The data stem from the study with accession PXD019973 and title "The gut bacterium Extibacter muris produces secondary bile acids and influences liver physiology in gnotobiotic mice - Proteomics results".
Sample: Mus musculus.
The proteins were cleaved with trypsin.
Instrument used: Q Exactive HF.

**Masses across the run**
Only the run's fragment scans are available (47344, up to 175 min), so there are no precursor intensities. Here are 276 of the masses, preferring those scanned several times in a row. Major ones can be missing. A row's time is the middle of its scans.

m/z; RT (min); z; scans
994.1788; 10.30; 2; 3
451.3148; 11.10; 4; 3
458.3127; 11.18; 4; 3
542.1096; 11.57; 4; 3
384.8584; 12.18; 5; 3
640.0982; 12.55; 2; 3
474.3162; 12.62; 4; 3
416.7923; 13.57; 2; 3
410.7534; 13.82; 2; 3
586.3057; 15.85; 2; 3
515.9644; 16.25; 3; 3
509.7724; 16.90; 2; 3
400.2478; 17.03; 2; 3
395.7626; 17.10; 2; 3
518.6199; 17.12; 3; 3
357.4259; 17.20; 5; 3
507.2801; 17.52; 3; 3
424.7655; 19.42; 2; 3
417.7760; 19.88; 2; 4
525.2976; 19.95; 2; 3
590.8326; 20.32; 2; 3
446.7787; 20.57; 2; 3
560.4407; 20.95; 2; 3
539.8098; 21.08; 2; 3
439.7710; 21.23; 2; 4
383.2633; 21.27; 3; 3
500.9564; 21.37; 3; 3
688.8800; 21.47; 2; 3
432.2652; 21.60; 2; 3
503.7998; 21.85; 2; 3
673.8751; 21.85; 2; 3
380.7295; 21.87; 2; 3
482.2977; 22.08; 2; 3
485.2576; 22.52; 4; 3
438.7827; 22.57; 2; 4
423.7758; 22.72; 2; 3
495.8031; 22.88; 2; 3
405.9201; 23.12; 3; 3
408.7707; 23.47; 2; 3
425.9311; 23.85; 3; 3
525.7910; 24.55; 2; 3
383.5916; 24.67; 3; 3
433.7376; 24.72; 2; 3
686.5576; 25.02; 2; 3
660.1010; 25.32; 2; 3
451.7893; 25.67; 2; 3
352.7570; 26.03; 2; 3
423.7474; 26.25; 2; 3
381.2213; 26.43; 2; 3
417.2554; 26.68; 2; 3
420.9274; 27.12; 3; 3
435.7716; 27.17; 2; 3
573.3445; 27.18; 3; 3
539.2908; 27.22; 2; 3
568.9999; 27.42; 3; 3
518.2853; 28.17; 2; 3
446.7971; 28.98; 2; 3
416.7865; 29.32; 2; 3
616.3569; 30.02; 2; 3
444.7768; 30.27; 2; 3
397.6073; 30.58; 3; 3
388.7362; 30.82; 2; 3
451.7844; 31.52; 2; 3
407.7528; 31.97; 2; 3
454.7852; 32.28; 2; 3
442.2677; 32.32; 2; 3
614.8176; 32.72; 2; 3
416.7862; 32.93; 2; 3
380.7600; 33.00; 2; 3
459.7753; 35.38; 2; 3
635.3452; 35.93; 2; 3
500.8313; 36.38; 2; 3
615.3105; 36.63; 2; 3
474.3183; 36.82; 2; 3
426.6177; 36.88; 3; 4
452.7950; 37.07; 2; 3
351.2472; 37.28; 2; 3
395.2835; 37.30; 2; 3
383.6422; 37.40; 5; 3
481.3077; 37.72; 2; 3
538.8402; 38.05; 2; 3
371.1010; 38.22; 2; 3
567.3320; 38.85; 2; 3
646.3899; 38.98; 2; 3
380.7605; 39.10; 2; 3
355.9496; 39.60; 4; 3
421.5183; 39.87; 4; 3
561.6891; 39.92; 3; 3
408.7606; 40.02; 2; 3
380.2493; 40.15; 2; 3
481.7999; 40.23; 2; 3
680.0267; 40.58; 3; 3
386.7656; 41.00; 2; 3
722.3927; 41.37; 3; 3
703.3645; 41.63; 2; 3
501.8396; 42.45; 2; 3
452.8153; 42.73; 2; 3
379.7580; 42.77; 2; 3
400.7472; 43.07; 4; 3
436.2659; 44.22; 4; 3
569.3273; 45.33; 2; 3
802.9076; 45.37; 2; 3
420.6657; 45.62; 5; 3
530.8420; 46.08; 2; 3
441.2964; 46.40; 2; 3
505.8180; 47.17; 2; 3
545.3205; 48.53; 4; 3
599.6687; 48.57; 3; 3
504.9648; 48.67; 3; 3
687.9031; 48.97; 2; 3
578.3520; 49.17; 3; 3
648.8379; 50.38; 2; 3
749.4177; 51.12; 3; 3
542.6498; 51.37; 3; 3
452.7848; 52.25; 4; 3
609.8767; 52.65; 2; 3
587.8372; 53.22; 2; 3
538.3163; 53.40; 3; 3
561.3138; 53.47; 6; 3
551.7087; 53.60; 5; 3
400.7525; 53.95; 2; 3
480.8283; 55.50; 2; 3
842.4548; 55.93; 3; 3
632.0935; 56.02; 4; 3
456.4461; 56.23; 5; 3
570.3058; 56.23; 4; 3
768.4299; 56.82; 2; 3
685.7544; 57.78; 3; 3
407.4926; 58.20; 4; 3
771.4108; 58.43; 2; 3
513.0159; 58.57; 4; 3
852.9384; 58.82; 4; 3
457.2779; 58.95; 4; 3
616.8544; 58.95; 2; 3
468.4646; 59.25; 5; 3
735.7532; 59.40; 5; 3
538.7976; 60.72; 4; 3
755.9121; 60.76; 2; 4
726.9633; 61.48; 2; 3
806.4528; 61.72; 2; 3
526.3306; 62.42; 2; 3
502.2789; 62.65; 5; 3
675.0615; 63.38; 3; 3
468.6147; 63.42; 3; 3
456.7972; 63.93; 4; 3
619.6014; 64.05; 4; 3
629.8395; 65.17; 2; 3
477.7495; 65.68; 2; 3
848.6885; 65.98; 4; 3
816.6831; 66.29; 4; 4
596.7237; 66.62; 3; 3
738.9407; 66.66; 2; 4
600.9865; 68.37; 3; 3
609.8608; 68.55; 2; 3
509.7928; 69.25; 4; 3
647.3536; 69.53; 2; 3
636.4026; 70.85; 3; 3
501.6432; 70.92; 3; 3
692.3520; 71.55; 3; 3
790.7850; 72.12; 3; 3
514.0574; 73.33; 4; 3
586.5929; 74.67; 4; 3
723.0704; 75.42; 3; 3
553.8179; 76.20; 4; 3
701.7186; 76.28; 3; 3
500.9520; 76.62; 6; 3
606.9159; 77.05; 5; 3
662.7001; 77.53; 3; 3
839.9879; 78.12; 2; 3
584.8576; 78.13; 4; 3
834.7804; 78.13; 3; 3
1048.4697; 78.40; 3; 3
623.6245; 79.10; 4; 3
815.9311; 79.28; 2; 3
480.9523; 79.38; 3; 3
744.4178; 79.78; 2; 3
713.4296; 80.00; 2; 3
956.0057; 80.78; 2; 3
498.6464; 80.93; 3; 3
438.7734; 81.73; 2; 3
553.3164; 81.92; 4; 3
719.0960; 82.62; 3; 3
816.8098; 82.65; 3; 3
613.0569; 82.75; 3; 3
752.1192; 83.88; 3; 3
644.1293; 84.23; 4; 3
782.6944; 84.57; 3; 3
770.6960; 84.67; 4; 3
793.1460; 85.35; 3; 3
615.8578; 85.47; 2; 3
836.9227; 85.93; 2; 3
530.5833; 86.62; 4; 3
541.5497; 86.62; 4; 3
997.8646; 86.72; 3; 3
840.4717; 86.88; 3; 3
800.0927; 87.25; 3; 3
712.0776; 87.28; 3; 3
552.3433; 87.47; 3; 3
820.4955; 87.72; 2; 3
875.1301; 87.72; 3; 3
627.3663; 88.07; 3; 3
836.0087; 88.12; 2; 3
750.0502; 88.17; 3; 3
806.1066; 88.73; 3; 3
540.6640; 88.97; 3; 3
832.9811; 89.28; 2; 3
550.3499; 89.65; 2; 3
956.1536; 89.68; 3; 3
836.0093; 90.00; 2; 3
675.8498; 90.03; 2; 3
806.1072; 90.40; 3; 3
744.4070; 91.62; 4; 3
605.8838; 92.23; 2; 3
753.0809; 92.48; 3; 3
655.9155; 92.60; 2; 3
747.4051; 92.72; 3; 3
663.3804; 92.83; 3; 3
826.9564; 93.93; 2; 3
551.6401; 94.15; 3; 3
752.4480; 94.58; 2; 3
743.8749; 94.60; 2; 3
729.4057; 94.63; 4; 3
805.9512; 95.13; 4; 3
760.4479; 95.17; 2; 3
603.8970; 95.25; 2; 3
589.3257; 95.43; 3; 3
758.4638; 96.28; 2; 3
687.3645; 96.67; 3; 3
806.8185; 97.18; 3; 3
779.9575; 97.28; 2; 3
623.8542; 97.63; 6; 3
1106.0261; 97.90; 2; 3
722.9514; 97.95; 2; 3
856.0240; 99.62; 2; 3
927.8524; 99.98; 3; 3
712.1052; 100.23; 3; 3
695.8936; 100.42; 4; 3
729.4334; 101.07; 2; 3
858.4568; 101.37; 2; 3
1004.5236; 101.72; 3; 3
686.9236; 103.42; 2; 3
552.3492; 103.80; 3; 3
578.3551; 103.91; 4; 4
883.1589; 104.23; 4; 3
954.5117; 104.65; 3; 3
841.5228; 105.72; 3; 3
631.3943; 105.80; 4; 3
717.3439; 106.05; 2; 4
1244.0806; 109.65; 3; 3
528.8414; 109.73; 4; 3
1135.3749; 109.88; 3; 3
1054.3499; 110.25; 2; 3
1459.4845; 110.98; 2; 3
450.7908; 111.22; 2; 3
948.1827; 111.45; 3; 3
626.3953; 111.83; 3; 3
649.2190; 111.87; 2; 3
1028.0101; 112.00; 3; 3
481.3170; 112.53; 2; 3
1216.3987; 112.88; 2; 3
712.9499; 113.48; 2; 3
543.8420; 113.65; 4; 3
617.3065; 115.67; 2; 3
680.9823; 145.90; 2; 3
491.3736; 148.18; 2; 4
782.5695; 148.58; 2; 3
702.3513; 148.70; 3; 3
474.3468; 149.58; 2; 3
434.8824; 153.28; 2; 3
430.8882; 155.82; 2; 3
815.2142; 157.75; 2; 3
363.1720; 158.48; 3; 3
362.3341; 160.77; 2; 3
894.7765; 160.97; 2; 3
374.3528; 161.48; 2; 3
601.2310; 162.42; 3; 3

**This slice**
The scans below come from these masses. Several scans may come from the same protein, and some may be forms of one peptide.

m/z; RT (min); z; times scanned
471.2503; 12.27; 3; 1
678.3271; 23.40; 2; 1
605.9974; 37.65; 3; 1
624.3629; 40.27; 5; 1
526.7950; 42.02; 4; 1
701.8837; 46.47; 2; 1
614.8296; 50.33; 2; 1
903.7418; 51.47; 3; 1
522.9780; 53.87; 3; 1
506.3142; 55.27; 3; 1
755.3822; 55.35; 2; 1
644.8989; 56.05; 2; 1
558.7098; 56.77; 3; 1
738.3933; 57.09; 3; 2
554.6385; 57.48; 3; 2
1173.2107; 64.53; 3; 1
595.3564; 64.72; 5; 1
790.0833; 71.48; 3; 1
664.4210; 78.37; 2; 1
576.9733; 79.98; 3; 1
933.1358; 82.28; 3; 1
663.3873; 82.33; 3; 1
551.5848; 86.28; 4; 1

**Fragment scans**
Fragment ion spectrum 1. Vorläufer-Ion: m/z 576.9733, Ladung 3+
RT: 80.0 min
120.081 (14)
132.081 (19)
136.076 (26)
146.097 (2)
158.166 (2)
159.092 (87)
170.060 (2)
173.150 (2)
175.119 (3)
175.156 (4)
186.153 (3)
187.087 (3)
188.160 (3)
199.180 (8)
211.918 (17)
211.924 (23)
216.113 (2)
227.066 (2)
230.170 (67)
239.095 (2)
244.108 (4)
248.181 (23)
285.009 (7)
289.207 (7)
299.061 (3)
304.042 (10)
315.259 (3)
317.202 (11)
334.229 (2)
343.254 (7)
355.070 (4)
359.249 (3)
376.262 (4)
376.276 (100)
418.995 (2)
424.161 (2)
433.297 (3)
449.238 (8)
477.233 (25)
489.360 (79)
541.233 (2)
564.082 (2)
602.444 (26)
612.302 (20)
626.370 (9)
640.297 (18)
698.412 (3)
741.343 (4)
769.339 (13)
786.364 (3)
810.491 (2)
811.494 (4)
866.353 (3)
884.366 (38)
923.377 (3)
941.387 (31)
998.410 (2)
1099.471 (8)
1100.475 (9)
Annotated peaks: 376.28 y1+; 489.36 y2+; 602.44 y3+; 317.20 b1+; 477.23 b2+; 640.30 b3+; 769.34 b4+; 884.37 b5+; 941.39 b6+; 359.25 y1-NH3+; 866.35 b5-H2O+; 923.38 b6-H2O+; 289.21 a1+; 449.24 a2+; 612.30 a3+; 741.34 a4+; 216.11 int GW-CO; 244.11 int GW; 136.08 Y immonium; 159.09 W immonium; 230.17 tag ion
Candidates: {"(+229.16)-SC(+57.02)YEDGWLIK(+229.16)": "99%"}

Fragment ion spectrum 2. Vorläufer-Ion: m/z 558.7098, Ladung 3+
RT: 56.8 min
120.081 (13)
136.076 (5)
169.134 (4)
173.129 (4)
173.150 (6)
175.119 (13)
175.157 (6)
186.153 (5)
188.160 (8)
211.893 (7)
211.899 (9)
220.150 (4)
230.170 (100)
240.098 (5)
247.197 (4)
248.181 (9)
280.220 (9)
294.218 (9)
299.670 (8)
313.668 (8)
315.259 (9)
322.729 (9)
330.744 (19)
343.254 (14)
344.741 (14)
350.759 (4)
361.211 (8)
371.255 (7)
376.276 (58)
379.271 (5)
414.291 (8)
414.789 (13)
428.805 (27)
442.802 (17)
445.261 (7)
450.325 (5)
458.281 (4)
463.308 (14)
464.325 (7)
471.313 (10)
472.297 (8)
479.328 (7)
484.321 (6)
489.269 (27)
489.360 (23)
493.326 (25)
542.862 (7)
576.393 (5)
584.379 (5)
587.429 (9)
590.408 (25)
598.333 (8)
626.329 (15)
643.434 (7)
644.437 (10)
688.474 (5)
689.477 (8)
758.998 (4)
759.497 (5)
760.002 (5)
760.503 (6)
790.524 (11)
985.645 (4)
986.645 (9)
Annotated peaks: 376.28 y1+; 489.36 y2+; 590.41 y3+; 689.48 y4+; 790.52 y5+; 986.65 y7+; 587.43 b1+; 294.22 b1++; 688.47 b2+; 344.74 b2++; 442.80 b4++; 985.65 b5+; 493.33 b5++; 542.86 b6++; 484.32 b5-H2O++; 584.38 b7-H2O++; 230.17 tag ion
Candidates: {"(+229.16)-K(+229.16)TPVTVTLK(+229.16)": "99%"}

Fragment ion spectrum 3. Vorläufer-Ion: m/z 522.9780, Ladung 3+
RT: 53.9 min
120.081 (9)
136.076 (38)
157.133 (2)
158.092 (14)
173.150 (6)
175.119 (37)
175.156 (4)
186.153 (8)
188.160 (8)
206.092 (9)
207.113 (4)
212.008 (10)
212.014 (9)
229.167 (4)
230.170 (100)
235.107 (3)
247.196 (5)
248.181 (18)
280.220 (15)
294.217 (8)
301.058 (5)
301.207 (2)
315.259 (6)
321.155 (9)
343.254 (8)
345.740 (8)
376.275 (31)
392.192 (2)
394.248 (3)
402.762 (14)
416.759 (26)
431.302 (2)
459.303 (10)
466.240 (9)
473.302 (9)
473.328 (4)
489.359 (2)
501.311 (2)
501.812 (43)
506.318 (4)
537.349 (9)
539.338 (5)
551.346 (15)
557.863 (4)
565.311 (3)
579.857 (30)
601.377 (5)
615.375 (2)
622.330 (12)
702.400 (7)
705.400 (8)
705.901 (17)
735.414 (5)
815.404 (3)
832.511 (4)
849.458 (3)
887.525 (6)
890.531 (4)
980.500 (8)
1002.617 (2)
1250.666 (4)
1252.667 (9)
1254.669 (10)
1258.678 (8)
Annotated peaks: 175.12 y1+; 466.24 y4+; 565.31 y5+; 622.33 y6+; 735.41 y7+; 849.46 y8+; 980.50 y9+; 294.22 b1++; 832.51 b3+; 416.76 b3++; 473.30 b4++; 1002.62 b5+; 501.81 b5++; 551.35 b6++; 579.86 b7++; 615.38 b8++; 158.09 y1-NH3+; 321.16 y2-NH3+; 392.19 y3-NH3+; 207.11 int AY-CO; 235.11 int AY; 136.08 Y immonium; 230.17 tag ion
Candidates: {"(+229.16)-K(+229.16)MNLGVGAYR": "99%"}

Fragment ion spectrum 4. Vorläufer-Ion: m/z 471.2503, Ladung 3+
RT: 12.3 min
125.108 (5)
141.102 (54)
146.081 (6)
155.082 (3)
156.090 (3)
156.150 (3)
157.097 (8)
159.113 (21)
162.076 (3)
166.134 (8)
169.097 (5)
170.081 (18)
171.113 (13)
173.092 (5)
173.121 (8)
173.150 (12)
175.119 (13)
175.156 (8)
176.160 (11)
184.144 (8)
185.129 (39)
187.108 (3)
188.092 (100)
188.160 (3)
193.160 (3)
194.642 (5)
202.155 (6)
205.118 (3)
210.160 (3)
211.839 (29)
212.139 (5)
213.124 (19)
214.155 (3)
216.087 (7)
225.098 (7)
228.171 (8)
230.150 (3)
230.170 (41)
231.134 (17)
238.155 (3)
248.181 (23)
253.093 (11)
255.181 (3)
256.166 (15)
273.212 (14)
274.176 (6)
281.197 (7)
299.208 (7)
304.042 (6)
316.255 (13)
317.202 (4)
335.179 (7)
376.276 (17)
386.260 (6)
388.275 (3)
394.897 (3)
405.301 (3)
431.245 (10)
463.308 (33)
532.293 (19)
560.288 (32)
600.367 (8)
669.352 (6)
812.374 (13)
Annotated peaks: 376.28 y1+; 463.31 y2+; 600.37 y3+; 317.20 b1+; 431.25 b2+; 560.29 b3+; 812.37 b5+; 532.29 a3+; 230.17 tag ion
Candidates: {"(+229.16)-SNEHDHSK(+229.16)": "99%"}

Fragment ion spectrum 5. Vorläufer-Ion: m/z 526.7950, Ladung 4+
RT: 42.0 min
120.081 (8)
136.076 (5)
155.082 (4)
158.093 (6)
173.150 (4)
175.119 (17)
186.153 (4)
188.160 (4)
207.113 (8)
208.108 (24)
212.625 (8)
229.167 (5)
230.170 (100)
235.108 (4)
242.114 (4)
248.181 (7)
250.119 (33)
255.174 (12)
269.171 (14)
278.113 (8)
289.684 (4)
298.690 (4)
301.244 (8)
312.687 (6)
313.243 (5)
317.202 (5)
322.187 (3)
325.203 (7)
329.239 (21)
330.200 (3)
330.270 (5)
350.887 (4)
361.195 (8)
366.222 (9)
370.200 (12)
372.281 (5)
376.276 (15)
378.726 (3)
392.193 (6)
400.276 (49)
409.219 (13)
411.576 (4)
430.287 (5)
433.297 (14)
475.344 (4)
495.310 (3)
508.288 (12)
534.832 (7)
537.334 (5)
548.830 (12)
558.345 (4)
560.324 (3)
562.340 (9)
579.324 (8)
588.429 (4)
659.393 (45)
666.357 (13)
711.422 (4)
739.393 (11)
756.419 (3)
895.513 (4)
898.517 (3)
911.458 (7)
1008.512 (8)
Annotated peaks: 175.12 y1+; 322.19 y2+; 409.22 y3+; 508.29 y4+; 579.32 y5+; 666.36 y6+; 911.46 y9+; 1008.51 y10+; 329.24 b1+; 400.28 b2+; 537.33 b3+; 269.17 b3++; 312.69 b4++; 739.39 b5+; 370.20 b5++; 548.83 b6++; 366.22 b6+++; 158.09 y1-NH3+; 392.19 y3-NH3+; 361.20 b5-H2O++; 301.24 a1+; 372.28 a2+; 242.11 int PGS; 560.32 int SDK(+229.16); 120.08 F immonium; 230.17 tag ion
Candidates: {"(+229.16)-VAHSDK(+229.16)PGSTSAVSFR": "99%"}

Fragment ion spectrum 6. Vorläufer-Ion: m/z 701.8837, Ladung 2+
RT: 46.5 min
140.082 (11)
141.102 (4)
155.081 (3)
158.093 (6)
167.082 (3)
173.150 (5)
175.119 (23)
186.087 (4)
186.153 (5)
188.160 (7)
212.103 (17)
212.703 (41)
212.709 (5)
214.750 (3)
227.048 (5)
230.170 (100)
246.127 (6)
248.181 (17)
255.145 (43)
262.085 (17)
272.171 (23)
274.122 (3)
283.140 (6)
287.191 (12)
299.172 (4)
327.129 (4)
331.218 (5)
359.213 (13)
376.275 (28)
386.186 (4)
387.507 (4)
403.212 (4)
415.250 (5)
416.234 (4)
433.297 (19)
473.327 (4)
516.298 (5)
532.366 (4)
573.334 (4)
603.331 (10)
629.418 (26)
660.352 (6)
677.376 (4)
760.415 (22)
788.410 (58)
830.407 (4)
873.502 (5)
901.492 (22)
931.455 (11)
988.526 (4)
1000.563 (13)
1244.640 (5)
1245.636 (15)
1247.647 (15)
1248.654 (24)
Annotated peaks: 175.12 y1+; 272.17 y2+; 403.21 y3+; 988.53 y9+; 287.19 b1+; 415.25 b2+; 516.30 b3+; 603.33 b4+; 660.35 b5+; 788.41 b6+; 901.49 b7+; 1000.56 b8+; 158.09 y1-NH3+; 255.15 y2-NH3+; 386.19 y3-NH3+; 760.42 a6+; 873.50 a7+; 299.17 int GQI; 230.17 tag ion
Candidates: {"(+229.16)-GQTSGQIVMPR": "90%"}

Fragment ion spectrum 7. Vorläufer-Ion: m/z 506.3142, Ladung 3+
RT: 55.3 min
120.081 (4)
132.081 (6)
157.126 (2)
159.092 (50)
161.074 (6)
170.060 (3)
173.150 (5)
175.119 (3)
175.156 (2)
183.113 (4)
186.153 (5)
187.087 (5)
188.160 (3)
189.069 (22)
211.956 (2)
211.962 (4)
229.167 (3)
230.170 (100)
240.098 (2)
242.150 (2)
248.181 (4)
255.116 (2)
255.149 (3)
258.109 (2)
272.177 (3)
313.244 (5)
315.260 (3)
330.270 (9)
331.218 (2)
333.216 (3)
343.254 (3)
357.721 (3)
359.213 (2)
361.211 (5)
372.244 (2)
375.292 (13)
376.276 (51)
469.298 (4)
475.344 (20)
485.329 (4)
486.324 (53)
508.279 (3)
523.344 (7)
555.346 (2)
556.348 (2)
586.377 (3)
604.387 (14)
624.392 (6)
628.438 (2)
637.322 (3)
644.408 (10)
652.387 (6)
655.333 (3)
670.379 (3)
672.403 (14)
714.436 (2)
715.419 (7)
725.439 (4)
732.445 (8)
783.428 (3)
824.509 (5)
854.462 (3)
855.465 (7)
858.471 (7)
Annotated peaks: 376.28 y1+; 475.34 y2+; 604.39 y3+; 732.45 y4+; 486.32 b2+; 672.40 b3+; 586.38 y3-H2O+; 714.44 y4-H2O+; 715.42 y4-NH3+; 357.72 y4-H2O++; 469.30 b2-NH3+; 330.27 a1+; 644.41 a3+; 240.10 int QE-H2O; 242.15 int LQ; 258.11 int QE; 159.09 W immonium; 230.17 tag ion
Candidates: {"K(+229.16)QWLQEVK(+229.16)": "95%"}

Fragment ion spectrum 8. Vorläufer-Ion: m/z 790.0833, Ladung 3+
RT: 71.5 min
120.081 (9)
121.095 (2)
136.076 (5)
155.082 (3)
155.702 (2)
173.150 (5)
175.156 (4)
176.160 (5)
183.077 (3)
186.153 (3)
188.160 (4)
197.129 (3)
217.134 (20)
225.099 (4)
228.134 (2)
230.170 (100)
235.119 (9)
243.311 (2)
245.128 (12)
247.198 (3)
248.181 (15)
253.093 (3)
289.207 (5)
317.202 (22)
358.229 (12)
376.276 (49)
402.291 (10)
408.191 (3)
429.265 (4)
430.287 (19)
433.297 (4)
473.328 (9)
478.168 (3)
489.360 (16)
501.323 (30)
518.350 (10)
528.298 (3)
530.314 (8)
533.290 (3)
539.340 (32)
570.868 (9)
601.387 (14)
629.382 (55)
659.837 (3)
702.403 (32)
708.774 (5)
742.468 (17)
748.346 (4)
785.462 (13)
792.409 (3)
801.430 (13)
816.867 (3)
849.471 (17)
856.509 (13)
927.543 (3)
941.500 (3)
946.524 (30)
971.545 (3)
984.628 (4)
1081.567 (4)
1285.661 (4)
Annotated peaks: 376.28 y1+; 539.34 y2+; 702.40 y3+; 849.47 y4+; 946.52 y5+; 317.20 b1+; 430.29 b2+; 501.32 b3+; 629.38 b4+; 742.47 b5+; 856.51 b6+; 927.54 b7+; 1285.66 b10+; 289.21 a1+; 402.29 a2+; 473.33 a3+; 601.39 a4+; 217.13 int PF-CO; 225.10 int DH-CO; 228.13 int LN; 235.12 int HP; 245.13 int PF; 253.09 int DH; 408.19 int PFY; 120.08 F immonium; 136.08 Y immonium; 230.17 tag ion
Candidates: {"(+229.16)-SIAQLNAENDHPFYYK(+229.16)": "99%"}

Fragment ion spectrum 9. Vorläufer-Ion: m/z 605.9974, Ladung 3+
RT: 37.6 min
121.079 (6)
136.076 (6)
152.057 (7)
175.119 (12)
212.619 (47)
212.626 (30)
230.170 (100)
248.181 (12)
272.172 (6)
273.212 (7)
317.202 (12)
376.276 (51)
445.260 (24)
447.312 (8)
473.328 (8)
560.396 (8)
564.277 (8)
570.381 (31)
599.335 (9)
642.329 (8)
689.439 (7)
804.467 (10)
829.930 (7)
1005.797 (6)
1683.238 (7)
Annotated peaks: 376.28 y1+; 447.31 y2+; 560.40 y3+; 689.44 y4+; 804.47 y5+; 317.20 b1+; 445.26 b2+; 599.34 b4+; 564.28 b8++; 230.17 tag ion
Candidates: {"(+229.16)-SQPGPC(+57.02)RDEIAK(+229.16)": "99%"}

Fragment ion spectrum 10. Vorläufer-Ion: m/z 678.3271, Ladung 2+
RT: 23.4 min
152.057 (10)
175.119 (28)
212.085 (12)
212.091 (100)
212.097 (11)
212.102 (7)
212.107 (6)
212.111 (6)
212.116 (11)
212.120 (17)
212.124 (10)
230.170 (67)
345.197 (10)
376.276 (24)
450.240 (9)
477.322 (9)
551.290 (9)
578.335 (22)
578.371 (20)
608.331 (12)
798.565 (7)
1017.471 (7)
Annotated peaks: -
Candidates: unassigned

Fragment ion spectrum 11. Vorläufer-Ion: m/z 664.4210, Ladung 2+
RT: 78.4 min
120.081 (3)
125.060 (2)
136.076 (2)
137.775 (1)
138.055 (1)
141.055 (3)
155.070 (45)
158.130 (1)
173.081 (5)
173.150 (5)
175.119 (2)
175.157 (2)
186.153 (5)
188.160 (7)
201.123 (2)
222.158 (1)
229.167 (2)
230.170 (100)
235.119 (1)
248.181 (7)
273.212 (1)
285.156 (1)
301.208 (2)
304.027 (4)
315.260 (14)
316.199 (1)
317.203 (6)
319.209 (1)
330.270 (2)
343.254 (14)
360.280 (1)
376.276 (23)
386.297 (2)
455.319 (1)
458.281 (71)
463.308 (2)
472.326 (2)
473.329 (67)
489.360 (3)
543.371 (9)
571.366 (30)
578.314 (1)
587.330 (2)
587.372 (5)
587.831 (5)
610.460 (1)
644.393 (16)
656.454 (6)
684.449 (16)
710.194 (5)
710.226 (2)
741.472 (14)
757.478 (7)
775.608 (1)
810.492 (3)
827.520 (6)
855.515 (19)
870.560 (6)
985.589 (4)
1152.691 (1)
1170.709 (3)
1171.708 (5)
Annotated peaks: 376.28 y1+; 473.33 y2+; 587.37 y3+; 644.39 y4+; 757.48 y5+; 870.56 y6+; 985.59 y7+; 343.25 b1+; 458.28 b2+; 571.37 b3+; 684.45 b4+; 741.47 b5+; 855.52 b6+; 455.32 y2-H2O+; 315.26 a1+; 543.37 a3+; 656.45 a4+; 827.52 a6+; 285.16 int LGN; 230.17 tag ion
Candidates: {"(+229.16)-LDLLGNPK(+229.16)": "99%"}

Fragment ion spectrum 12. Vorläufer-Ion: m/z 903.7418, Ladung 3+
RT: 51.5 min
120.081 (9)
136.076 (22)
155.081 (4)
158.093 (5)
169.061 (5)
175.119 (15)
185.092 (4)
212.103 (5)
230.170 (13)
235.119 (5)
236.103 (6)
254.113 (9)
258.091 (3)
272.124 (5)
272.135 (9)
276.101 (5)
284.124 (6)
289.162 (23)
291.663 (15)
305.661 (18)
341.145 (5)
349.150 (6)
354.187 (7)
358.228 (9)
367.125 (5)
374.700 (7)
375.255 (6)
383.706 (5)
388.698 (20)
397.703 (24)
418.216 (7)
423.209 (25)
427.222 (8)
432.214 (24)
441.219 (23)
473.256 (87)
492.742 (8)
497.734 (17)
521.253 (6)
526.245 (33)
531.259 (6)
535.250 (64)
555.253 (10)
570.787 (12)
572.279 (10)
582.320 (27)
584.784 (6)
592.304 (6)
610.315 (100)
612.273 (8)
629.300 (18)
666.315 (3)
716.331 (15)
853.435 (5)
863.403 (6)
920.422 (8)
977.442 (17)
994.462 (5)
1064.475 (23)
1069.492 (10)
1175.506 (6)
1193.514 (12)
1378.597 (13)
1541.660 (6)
Annotated peaks: 175.12 y1+; 289.16 y2+; 572.28 y5+; 629.30 y6+; 716.33 y7+; 863.40 y8+; 920.42 y9+; 977.44 y10+; 1064.48 y11+; 1193.51 y12+; 1378.60 y14+; 1541.66 y15+; 358.23 b1+; 473.26 b2+; 610.32 b3+; 305.66 b3++; 354.19 b4++; 397.70 b5++; 441.22 b6++; 1069.49 b8+; 535.25 b8++; 584.78 b9++; 666.32 b10++; 158.09 y1-NH3+; 272.14 y2-NH3+; 555.25 y5-NH3+; 612.27 y6-NH3+; 1175.51 y12-H2O+; 592.30 b3-H2O+; 388.70 b5-H2O++; 432.21 b6-H2O++; 994.46 b7-H2O+; 497.73 b7-H2O++; 526.25 b8-H2O++; 582.32 a3+; 155.08 int GP; 185.09 int PS; 212.10 int GPG; 235.12 int HP; 254.11 int PSS-H2O; 258.09 int SMG-H2O; 272.12 int PSS; 276.10 int SMG; 284.12 int PGE; 341.15 int GPGE; 349.15 int YGQ; 120.08 F immonium; 136.08 Y immonium; 230.17 tag ion
Candidates: {"(+229.16)-QDHPSSMGVYGQESGGFSGPGENR": "99%"}

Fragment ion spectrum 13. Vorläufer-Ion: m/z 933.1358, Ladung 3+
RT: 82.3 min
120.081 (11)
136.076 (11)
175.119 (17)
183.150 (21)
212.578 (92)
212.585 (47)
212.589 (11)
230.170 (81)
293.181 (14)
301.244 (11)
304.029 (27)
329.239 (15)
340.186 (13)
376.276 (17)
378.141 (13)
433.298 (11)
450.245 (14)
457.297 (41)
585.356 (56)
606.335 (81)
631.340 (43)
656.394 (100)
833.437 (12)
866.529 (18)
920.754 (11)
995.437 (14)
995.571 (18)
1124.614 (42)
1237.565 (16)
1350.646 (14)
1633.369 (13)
Annotated peaks: 175.12 y1+; 450.25 y3+; 606.34 y5+; 995.44 y8+; 1237.57 y10+; 1350.65 y11+; 329.24 b1+; 457.30 b2+; 585.36 b3+; 656.39 b4+; 866.53 b6+; 995.57 b7+; 1124.61 b8+; 631.34 b9++; 301.24 a1+; 340.19 int PIE; 120.08 F immonium; 230.17 tag ion
Candidates: {"(+229.16)-VQQAPIEEHWIIEC(+57.02)NDGVFQR": "99%"}

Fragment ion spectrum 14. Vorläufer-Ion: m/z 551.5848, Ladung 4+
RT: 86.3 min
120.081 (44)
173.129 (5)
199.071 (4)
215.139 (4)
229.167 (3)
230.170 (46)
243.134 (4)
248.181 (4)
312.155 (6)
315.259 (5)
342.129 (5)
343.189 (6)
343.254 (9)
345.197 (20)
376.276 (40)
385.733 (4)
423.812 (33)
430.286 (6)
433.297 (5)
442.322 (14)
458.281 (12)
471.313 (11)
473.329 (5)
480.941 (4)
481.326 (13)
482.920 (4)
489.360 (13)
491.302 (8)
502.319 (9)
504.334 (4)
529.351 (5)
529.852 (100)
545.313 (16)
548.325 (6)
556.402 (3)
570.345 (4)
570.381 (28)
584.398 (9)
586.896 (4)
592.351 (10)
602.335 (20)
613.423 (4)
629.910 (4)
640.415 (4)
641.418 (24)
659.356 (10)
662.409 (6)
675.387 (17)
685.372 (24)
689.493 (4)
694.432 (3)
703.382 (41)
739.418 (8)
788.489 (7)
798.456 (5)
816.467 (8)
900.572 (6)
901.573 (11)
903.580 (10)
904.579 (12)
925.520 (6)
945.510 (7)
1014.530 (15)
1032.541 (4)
Annotated peaks: 376.28 y1+; 489.36 y2+; 423.81 y3++; 481.33 y4++; 529.85 y5++; 629.91 y7++; 694.43 y8++; 345.20 b1+; 458.28 b2+; 545.31 b3+; 602.34 b4+; 703.38 b5+; 816.47 b6+; 945.51 b7+; 1032.54 b8+; 685.37 b5-H2O+; 798.46 b6-H2O+; 1014.53 b8-H2O+; 430.29 a2+; 675.39 a5+; 215.14 int TL; 243.13 int LE; 570.35 int PDK(+229.16); 230.17 tag ion
Candidates: {"(+229.16)-DLSGTLESIPDK(+229.16)LK(+229.16)": "99%"}

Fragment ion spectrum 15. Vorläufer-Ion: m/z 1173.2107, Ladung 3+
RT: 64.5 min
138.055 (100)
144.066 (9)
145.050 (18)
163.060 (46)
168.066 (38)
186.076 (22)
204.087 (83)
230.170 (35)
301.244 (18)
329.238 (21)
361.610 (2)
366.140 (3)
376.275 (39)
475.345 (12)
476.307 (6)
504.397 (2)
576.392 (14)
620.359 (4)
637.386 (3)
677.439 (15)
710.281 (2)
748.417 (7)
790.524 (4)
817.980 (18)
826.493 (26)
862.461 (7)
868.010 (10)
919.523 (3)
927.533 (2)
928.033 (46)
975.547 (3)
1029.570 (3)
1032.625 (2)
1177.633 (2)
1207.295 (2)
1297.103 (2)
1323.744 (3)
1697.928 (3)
Annotated peaks: 376.28 y1+; 475.35 y2+; 576.39 y3+; 677.44 y4+; 790.52 y5+; 1032.63 y7+; 1323.74 y10+; 329.24 b1+; 476.31 b2+; 620.36 b4+; 748.42 b5+; 862.46 b6+; 975.55 b7+; 1177.63 b9+; 301.24 a1+; 138.06 ox HexNAc fragment; 144.07 ox HexNAc fragment; 168.07 ox HexNAc-2H2O; 186.08 ox HexNAc-H2O; 204.09 ox HexNAc; 366.14 ox HexHexNAc; 826.49 Y0++; 928.03 Y1++; 1029.57 Y2++; 230.17 tag ion
Candidates: {"(+229.16)-VFGSQN(+1864.63)LTTVK(+229.16) as its M+1 isotope": "90%"}

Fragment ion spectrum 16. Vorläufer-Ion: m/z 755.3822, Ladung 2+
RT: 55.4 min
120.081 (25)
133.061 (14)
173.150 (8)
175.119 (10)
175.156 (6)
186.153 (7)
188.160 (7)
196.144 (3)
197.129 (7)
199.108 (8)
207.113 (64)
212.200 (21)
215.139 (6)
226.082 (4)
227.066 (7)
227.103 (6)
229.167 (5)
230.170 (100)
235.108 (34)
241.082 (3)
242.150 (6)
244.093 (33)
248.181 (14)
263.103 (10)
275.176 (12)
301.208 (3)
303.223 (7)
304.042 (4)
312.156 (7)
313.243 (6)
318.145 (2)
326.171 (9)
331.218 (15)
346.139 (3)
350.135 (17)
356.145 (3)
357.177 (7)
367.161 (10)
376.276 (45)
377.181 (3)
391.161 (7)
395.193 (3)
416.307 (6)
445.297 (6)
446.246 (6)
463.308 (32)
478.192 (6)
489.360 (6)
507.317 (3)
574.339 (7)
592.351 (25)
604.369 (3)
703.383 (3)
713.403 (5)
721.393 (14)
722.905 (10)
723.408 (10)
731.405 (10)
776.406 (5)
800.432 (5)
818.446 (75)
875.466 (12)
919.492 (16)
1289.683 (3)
Annotated peaks: 376.28 y1+; 463.31 y2+; 592.35 y3+; 721.39 y4+; 818.45 y5+; 919.49 y6+; 235.11 b2+; 350.14 b3+; 478.19 b4+; 445.30 y2-H2O+; 574.34 y3-H2O+; 703.38 y4-H2O+; 800.43 y5-H2O+; 207.11 a2+; 197.13 int LT-H2O; 199.11 int TP; 215.14 int LT; 227.10 int PE; 242.15 int QL; 244.09 int DQ; 263.10 int FD; 356.15 int PEE; 357.18 int DQL; 391.16 int FDQ; 120.08 F immonium; 230.17 tag ion
Candidates: {"SFDQLTPEESK(+229.16)": "99%"}

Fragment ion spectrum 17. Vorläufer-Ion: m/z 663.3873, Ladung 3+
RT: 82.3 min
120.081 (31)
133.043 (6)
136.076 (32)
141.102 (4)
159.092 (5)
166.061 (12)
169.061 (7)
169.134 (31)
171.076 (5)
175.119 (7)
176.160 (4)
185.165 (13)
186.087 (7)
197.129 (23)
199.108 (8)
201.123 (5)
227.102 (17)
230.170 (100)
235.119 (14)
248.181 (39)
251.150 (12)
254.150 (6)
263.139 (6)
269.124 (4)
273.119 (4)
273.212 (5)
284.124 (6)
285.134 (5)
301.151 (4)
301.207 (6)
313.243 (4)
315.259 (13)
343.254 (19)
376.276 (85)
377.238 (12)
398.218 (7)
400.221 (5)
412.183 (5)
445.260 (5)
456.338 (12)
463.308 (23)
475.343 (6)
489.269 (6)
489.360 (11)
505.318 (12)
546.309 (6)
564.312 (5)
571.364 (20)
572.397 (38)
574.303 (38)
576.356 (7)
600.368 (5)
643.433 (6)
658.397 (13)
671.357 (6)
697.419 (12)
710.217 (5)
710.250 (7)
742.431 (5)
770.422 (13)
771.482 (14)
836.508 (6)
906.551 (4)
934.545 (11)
Annotated peaks: 376.28 y1+; 475.34 y2+; 572.40 y3+; 643.43 y4+; 343.25 b1+; 456.34 b2+; 571.36 b3+; 658.40 b4+; 771.48 b5+; 934.55 b6+; 315.26 a1+; 906.55 a6+; 284.12 int PEG; 412.18 int PEGQ; 136.08 Y immonium; 230.17 tag ion
Candidates: {"(+229.16)-LIN(+0.98)SLYPEGQAPVK(+229.16)": "99%"}

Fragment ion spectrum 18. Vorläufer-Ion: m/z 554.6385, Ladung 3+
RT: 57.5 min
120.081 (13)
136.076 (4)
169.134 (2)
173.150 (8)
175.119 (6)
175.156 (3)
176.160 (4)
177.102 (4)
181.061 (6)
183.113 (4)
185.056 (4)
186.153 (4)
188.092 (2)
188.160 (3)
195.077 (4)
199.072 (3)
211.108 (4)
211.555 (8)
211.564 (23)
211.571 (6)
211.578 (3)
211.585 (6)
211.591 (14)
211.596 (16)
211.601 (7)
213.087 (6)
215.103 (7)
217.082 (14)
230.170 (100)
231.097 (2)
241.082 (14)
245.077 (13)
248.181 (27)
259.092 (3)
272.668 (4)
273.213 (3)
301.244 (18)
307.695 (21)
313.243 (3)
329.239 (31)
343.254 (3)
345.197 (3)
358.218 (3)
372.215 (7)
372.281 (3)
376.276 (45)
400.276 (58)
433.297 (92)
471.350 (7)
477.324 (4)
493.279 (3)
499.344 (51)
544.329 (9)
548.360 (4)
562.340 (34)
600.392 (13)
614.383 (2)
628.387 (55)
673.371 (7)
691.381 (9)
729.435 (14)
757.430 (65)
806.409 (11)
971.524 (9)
Annotated peaks: 376.28 y1+; 433.30 y2+; 562.34 y3+; 691.38 y4+; 806.41 y5+; 329.24 b1+; 400.28 b2+; 499.34 b3+; 628.39 b4+; 757.43 b5+; 971.52 b7+; 544.33 y3-H2O+; 272.67 y3-H2O++; 673.37 y4-H2O+; 301.24 a1+; 372.28 a2+; 471.35 a3+; 600.39 a4+; 729.44 a5+; 215.10 int VD; 217.08 int DE-CO; 231.10 int EE-CO; 241.08 int EE-H2O; 245.08 int DE; 259.09 int EE; 230.17 tag ion
Candidates: {"(+229.16)-VAVEEVDEEGK(+229.16)": "99%"}

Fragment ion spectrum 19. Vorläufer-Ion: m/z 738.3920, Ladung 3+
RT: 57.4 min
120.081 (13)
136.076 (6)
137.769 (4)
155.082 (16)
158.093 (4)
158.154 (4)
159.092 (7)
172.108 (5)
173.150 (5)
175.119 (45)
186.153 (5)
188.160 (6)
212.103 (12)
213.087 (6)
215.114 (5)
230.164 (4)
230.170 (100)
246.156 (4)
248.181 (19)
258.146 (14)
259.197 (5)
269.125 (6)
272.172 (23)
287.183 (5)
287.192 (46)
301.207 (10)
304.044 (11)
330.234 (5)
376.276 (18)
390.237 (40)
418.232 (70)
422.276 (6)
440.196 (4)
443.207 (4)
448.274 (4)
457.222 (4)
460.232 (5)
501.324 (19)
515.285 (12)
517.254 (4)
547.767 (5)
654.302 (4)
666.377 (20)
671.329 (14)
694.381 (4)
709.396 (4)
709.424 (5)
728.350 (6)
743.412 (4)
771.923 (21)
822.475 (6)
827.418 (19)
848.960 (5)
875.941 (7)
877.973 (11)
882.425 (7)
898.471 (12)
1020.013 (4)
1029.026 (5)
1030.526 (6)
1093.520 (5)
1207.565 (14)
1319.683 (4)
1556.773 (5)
Annotated peaks: 175.12 y1+; 460.23 y4+; 517.25 y5+; 671.33 y7+; 728.35 y8+; 882.43 y10+; 1093.52 y13+; 1207.57 y15+; 898.47 y20++; 287.19 b1+; 418.23 b2+; 515.29 b3+; 709.40 b5+; 822.48 b6+; 666.38 b12++; 743.41 b14++; 771.92 b15++; 848.96 b17++; 158.09 y1-NH3+; 215.11 y2-NH3+; 443.21 y4-NH3+; 654.30 y7-NH3+; 259.20 a1+; 390.24 a2+; 155.08 int GP; 212.10 int GGP; 269.13 int GGPG; 440.20 int PGGPM; 230.17 tag ion
Candidates: {"(+229.16)-GMPPPLR(+28.03)GGPGGPGGPGGPMGR": "90%"}

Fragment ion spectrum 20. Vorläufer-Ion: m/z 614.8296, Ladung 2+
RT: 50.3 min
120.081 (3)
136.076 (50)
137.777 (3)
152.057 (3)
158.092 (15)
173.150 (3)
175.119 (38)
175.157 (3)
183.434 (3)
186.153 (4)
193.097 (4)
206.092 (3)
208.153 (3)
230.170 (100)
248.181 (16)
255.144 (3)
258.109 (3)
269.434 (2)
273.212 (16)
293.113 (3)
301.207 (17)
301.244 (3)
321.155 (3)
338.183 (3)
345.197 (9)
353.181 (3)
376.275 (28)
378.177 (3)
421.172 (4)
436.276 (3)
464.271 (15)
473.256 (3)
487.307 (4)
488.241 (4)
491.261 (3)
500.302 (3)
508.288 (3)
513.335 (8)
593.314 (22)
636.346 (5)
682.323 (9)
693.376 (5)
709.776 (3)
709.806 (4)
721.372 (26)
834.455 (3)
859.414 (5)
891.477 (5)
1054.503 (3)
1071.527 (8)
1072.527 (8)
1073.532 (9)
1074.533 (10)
Annotated peaks: 175.12 y1+; 338.18 y2+; 508.29 y4+; 636.35 y5+; 301.21 b1+; 464.27 b2+; 593.31 b3+; 721.37 b4+; 834.46 b5+; 891.48 b6+; 158.09 y1-NH3+; 321.16 y2-NH3+; 378.18 y3-NH3+; 491.26 y4-NH3+; 273.21 a1+; 436.28 a2+; 693.38 a4+; 258.11 int EQ; 293.11 int YE; 421.17 int YEQ; 136.08 Y immonium; 230.17 tag ion
Candidates: {"(+229.16)-AYEQLGYR": "99%"}

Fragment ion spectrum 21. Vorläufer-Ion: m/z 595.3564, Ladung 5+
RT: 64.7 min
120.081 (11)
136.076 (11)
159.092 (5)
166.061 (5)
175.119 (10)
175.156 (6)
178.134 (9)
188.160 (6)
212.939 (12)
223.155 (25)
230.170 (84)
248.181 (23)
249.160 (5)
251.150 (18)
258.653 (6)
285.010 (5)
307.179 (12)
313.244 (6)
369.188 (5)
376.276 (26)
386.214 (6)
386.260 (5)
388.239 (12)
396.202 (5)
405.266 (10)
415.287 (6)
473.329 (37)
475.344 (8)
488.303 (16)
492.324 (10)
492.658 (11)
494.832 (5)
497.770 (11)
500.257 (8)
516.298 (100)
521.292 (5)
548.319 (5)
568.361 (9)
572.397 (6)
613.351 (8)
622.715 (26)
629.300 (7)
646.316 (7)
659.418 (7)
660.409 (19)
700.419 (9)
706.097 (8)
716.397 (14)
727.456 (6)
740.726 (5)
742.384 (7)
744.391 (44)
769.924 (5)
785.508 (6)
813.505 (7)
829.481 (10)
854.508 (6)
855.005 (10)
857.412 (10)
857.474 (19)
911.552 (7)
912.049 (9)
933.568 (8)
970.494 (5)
Annotated peaks: 376.28 y1+; 473.33 y2+; 494.83 y5++; 492.32 y7+++; 568.36 y9+++; 933.57 y10++; 622.72 y10+++; 660.41 y11+++; 706.10 y12+++; 388.24 b2+; 516.30 b3+; 613.35 b4+; 744.39 b5+; 857.47 b6+; 497.77 b7++; 488.30 a3+; 716.40 a5+; 829.48 a6+; 223.16 int IH-CO; 251.15 int IH; 415.29 int GK(+229.16); 136.08 Y immonium; 230.17 tag ion; 492.66 y7+++ 13C
Candidates: {"(+229.16)-TGQPMIHIYLDK(+229.16)ETGK(+229.16)PK(+229.16)": "99%"}

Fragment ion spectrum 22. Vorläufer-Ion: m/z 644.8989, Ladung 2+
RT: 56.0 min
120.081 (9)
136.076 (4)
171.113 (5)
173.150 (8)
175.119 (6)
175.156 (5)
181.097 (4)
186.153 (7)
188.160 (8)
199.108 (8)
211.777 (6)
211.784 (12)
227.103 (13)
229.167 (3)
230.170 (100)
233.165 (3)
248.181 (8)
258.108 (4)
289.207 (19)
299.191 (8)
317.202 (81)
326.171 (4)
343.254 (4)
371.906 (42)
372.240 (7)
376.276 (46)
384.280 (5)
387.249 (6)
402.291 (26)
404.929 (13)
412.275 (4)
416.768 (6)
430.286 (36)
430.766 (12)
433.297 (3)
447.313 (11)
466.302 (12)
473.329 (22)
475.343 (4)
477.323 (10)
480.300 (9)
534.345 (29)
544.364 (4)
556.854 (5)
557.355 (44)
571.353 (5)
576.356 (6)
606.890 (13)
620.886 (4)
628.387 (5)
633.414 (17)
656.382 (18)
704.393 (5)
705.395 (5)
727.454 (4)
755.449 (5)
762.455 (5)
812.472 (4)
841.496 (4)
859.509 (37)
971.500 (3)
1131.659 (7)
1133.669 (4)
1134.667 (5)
Annotated peaks: 376.28 y1+; 477.32 y2+; 534.35 y3+; 633.41 y4+; 762.46 y5+; 859.51 y6+; 317.20 b1+; 430.29 b2+; 656.38 b4+; 755.45 b5+; 812.47 b6+; 841.50 y6-H2O+; 412.28 b2-H2O+; 289.21 a1+; 402.29 a2+; 628.39 a4+; 727.45 a5+; 199.11 int PE-CO; 227.10 int PE; 326.17 int PEV; 230.17 tag ion
Candidates: {"(+229.16)-SLPEVGTK(+229.16)": "99%"}

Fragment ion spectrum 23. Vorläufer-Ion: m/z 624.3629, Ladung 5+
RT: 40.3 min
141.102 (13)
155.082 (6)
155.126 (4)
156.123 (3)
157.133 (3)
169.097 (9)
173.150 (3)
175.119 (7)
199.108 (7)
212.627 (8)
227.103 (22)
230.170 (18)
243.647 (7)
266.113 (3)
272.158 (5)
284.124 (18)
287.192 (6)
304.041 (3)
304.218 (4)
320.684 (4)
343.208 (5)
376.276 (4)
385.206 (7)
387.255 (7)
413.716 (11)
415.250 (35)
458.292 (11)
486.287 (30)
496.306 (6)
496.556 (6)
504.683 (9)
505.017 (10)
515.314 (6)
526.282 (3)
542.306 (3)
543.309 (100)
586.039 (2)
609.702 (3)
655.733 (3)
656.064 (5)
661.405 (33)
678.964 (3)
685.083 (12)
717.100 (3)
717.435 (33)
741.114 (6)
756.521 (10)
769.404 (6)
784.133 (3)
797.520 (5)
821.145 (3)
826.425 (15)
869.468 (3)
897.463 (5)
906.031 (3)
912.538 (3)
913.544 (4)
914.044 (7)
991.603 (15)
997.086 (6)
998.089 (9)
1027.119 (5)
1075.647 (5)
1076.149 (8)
Annotated peaks: 175.12 y1+; 343.21 y3+; 797.52 y5+; 756.52 y7++; 504.68 y7+++; 586.04 y9+++; 991.60 y11++; 661.41 y11+++; 1027.12 y12++; 685.08 y12+++; 1075.65 y13++; 717.44 y13+++; 741.11 y14+++; 287.19 b1+; 415.25 b2+; 486.29 b3+; 543.31 b4+; 769.40 b6+; 826.43 b7+; 897.46 b8+; 526.28 b4-NH3+; 387.26 a2+; 458.29 a3+; 515.31 a4+; 869.47 a8+; 141.10 int AP-CO; 155.08 int GP; 169.10 int AP; 199.11 int PE-CO; 227.10 int PE; 266.11 int GPE-H2O; 284.12 int GPE; 230.17 tag ion; 505.02 y7+++ 13C; 1076.15 y13++ 13C
Candidates: {"(+229.16)-GQAGPEGAAPAPEEDK(+229.16)K(+229.16)PK(+229.16)PAR": "99%"}

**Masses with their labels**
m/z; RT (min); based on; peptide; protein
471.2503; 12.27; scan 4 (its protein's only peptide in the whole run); (+229.16)-SNEHDHSK(+229.16); Ppig (rests on one peptide)
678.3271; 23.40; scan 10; no label; -
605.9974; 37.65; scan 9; (+229.16)-SQPGPC(+57.02)RDEIAK(+229.16); Akap1
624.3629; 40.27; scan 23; (+229.16)-GQAGPEGAAPAPEEDK(+229.16)K(+229.16)PK(+229.16)PAR; Hyou1
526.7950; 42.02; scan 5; (+229.16)-VAHSDK(+229.16)PGSTSAVSFR; Vapa
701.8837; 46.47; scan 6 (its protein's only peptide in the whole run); (+229.16)-GQTSGQIVMPR; Itpa (rests on one peptide)
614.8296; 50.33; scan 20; (+229.16)-AYEQLGYR; Slc38a3
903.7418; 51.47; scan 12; (+229.16)-QDHPSSMGVYGQESGGFSGPGENR; Ewsr1
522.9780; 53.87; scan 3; (+229.16)-K(+229.16)MNLGVGAYR; Got2
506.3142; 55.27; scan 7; K(+229.16)QWLQEVK(+229.16); Got2
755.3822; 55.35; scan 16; SFDQLTPEESK(+229.16); Calu
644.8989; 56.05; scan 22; (+229.16)-SLPEVGTK(+229.16); Gcsh
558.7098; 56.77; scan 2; (+229.16)-K(+229.16)TPVTVTLK(+229.16); Hyou1
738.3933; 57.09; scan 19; (+229.16)-GMPPPLR(+28.03)GGPGGPGGPGGPMGR; Ewsr1
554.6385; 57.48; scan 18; (+229.16)-VAVEEVDEEGK(+229.16); Lmna
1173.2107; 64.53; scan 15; (+229.16)-VFGSQN(+1864.63)LTTVK(+229.16) as its M+1 isotope; Hyou1
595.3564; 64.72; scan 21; (+229.16)-TGQPMIHIYLDK(+229.16)ETGK(+229.16)PK(+229.16); Ewsr1
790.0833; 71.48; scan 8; (+229.16)-SIAQLNAENDHPFYYK(+229.16); Kng1
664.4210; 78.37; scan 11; (+229.16)-LDLLGNPK(+229.16); Ces1d
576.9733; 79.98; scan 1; (+229.16)-SC(+57.02)YEDGWLIK(+229.16); Gcsh
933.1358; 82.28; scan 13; (+229.16)-VQQAPIEEHWIIEC(+57.02)NDGVFQR; Gamt
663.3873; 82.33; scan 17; (+229.16)-LIN(+0.98)SLYPEGQAPVK(+229.16); Tagln2
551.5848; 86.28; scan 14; (+229.16)-DLSGTLESIPDK(+229.16)LK(+229.16); Apoc1

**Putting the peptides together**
- Scans 1 and 22: 2 peptides of Glycine cleavage system H protein, mitochondrial (Gcsh, Q91WK5). These scans cover residues 83-90 and 134-143 of its 170 residues.
- Scans 2, 15 and 23: 3 peptides of Hypoxia up-regulated protein 1 (Hyou1, Q9JKR6). These scans cover residues 67-75, 510-520 and 670-691 of its 999 residues.
- Scans 3 and 7: 2 peptides of Aspartate aminotransferase, mitochondrial (Got2, P05202). These scans cover residues 59-68 and 338-345 of its 430 residues.
- Scans 12, 19 and 21: 3 peptides of RNA-binding protein EWS (Ewsr1, Q61545). These scans cover residues 269-292, 392-409 and 464-485 of its 655 residues.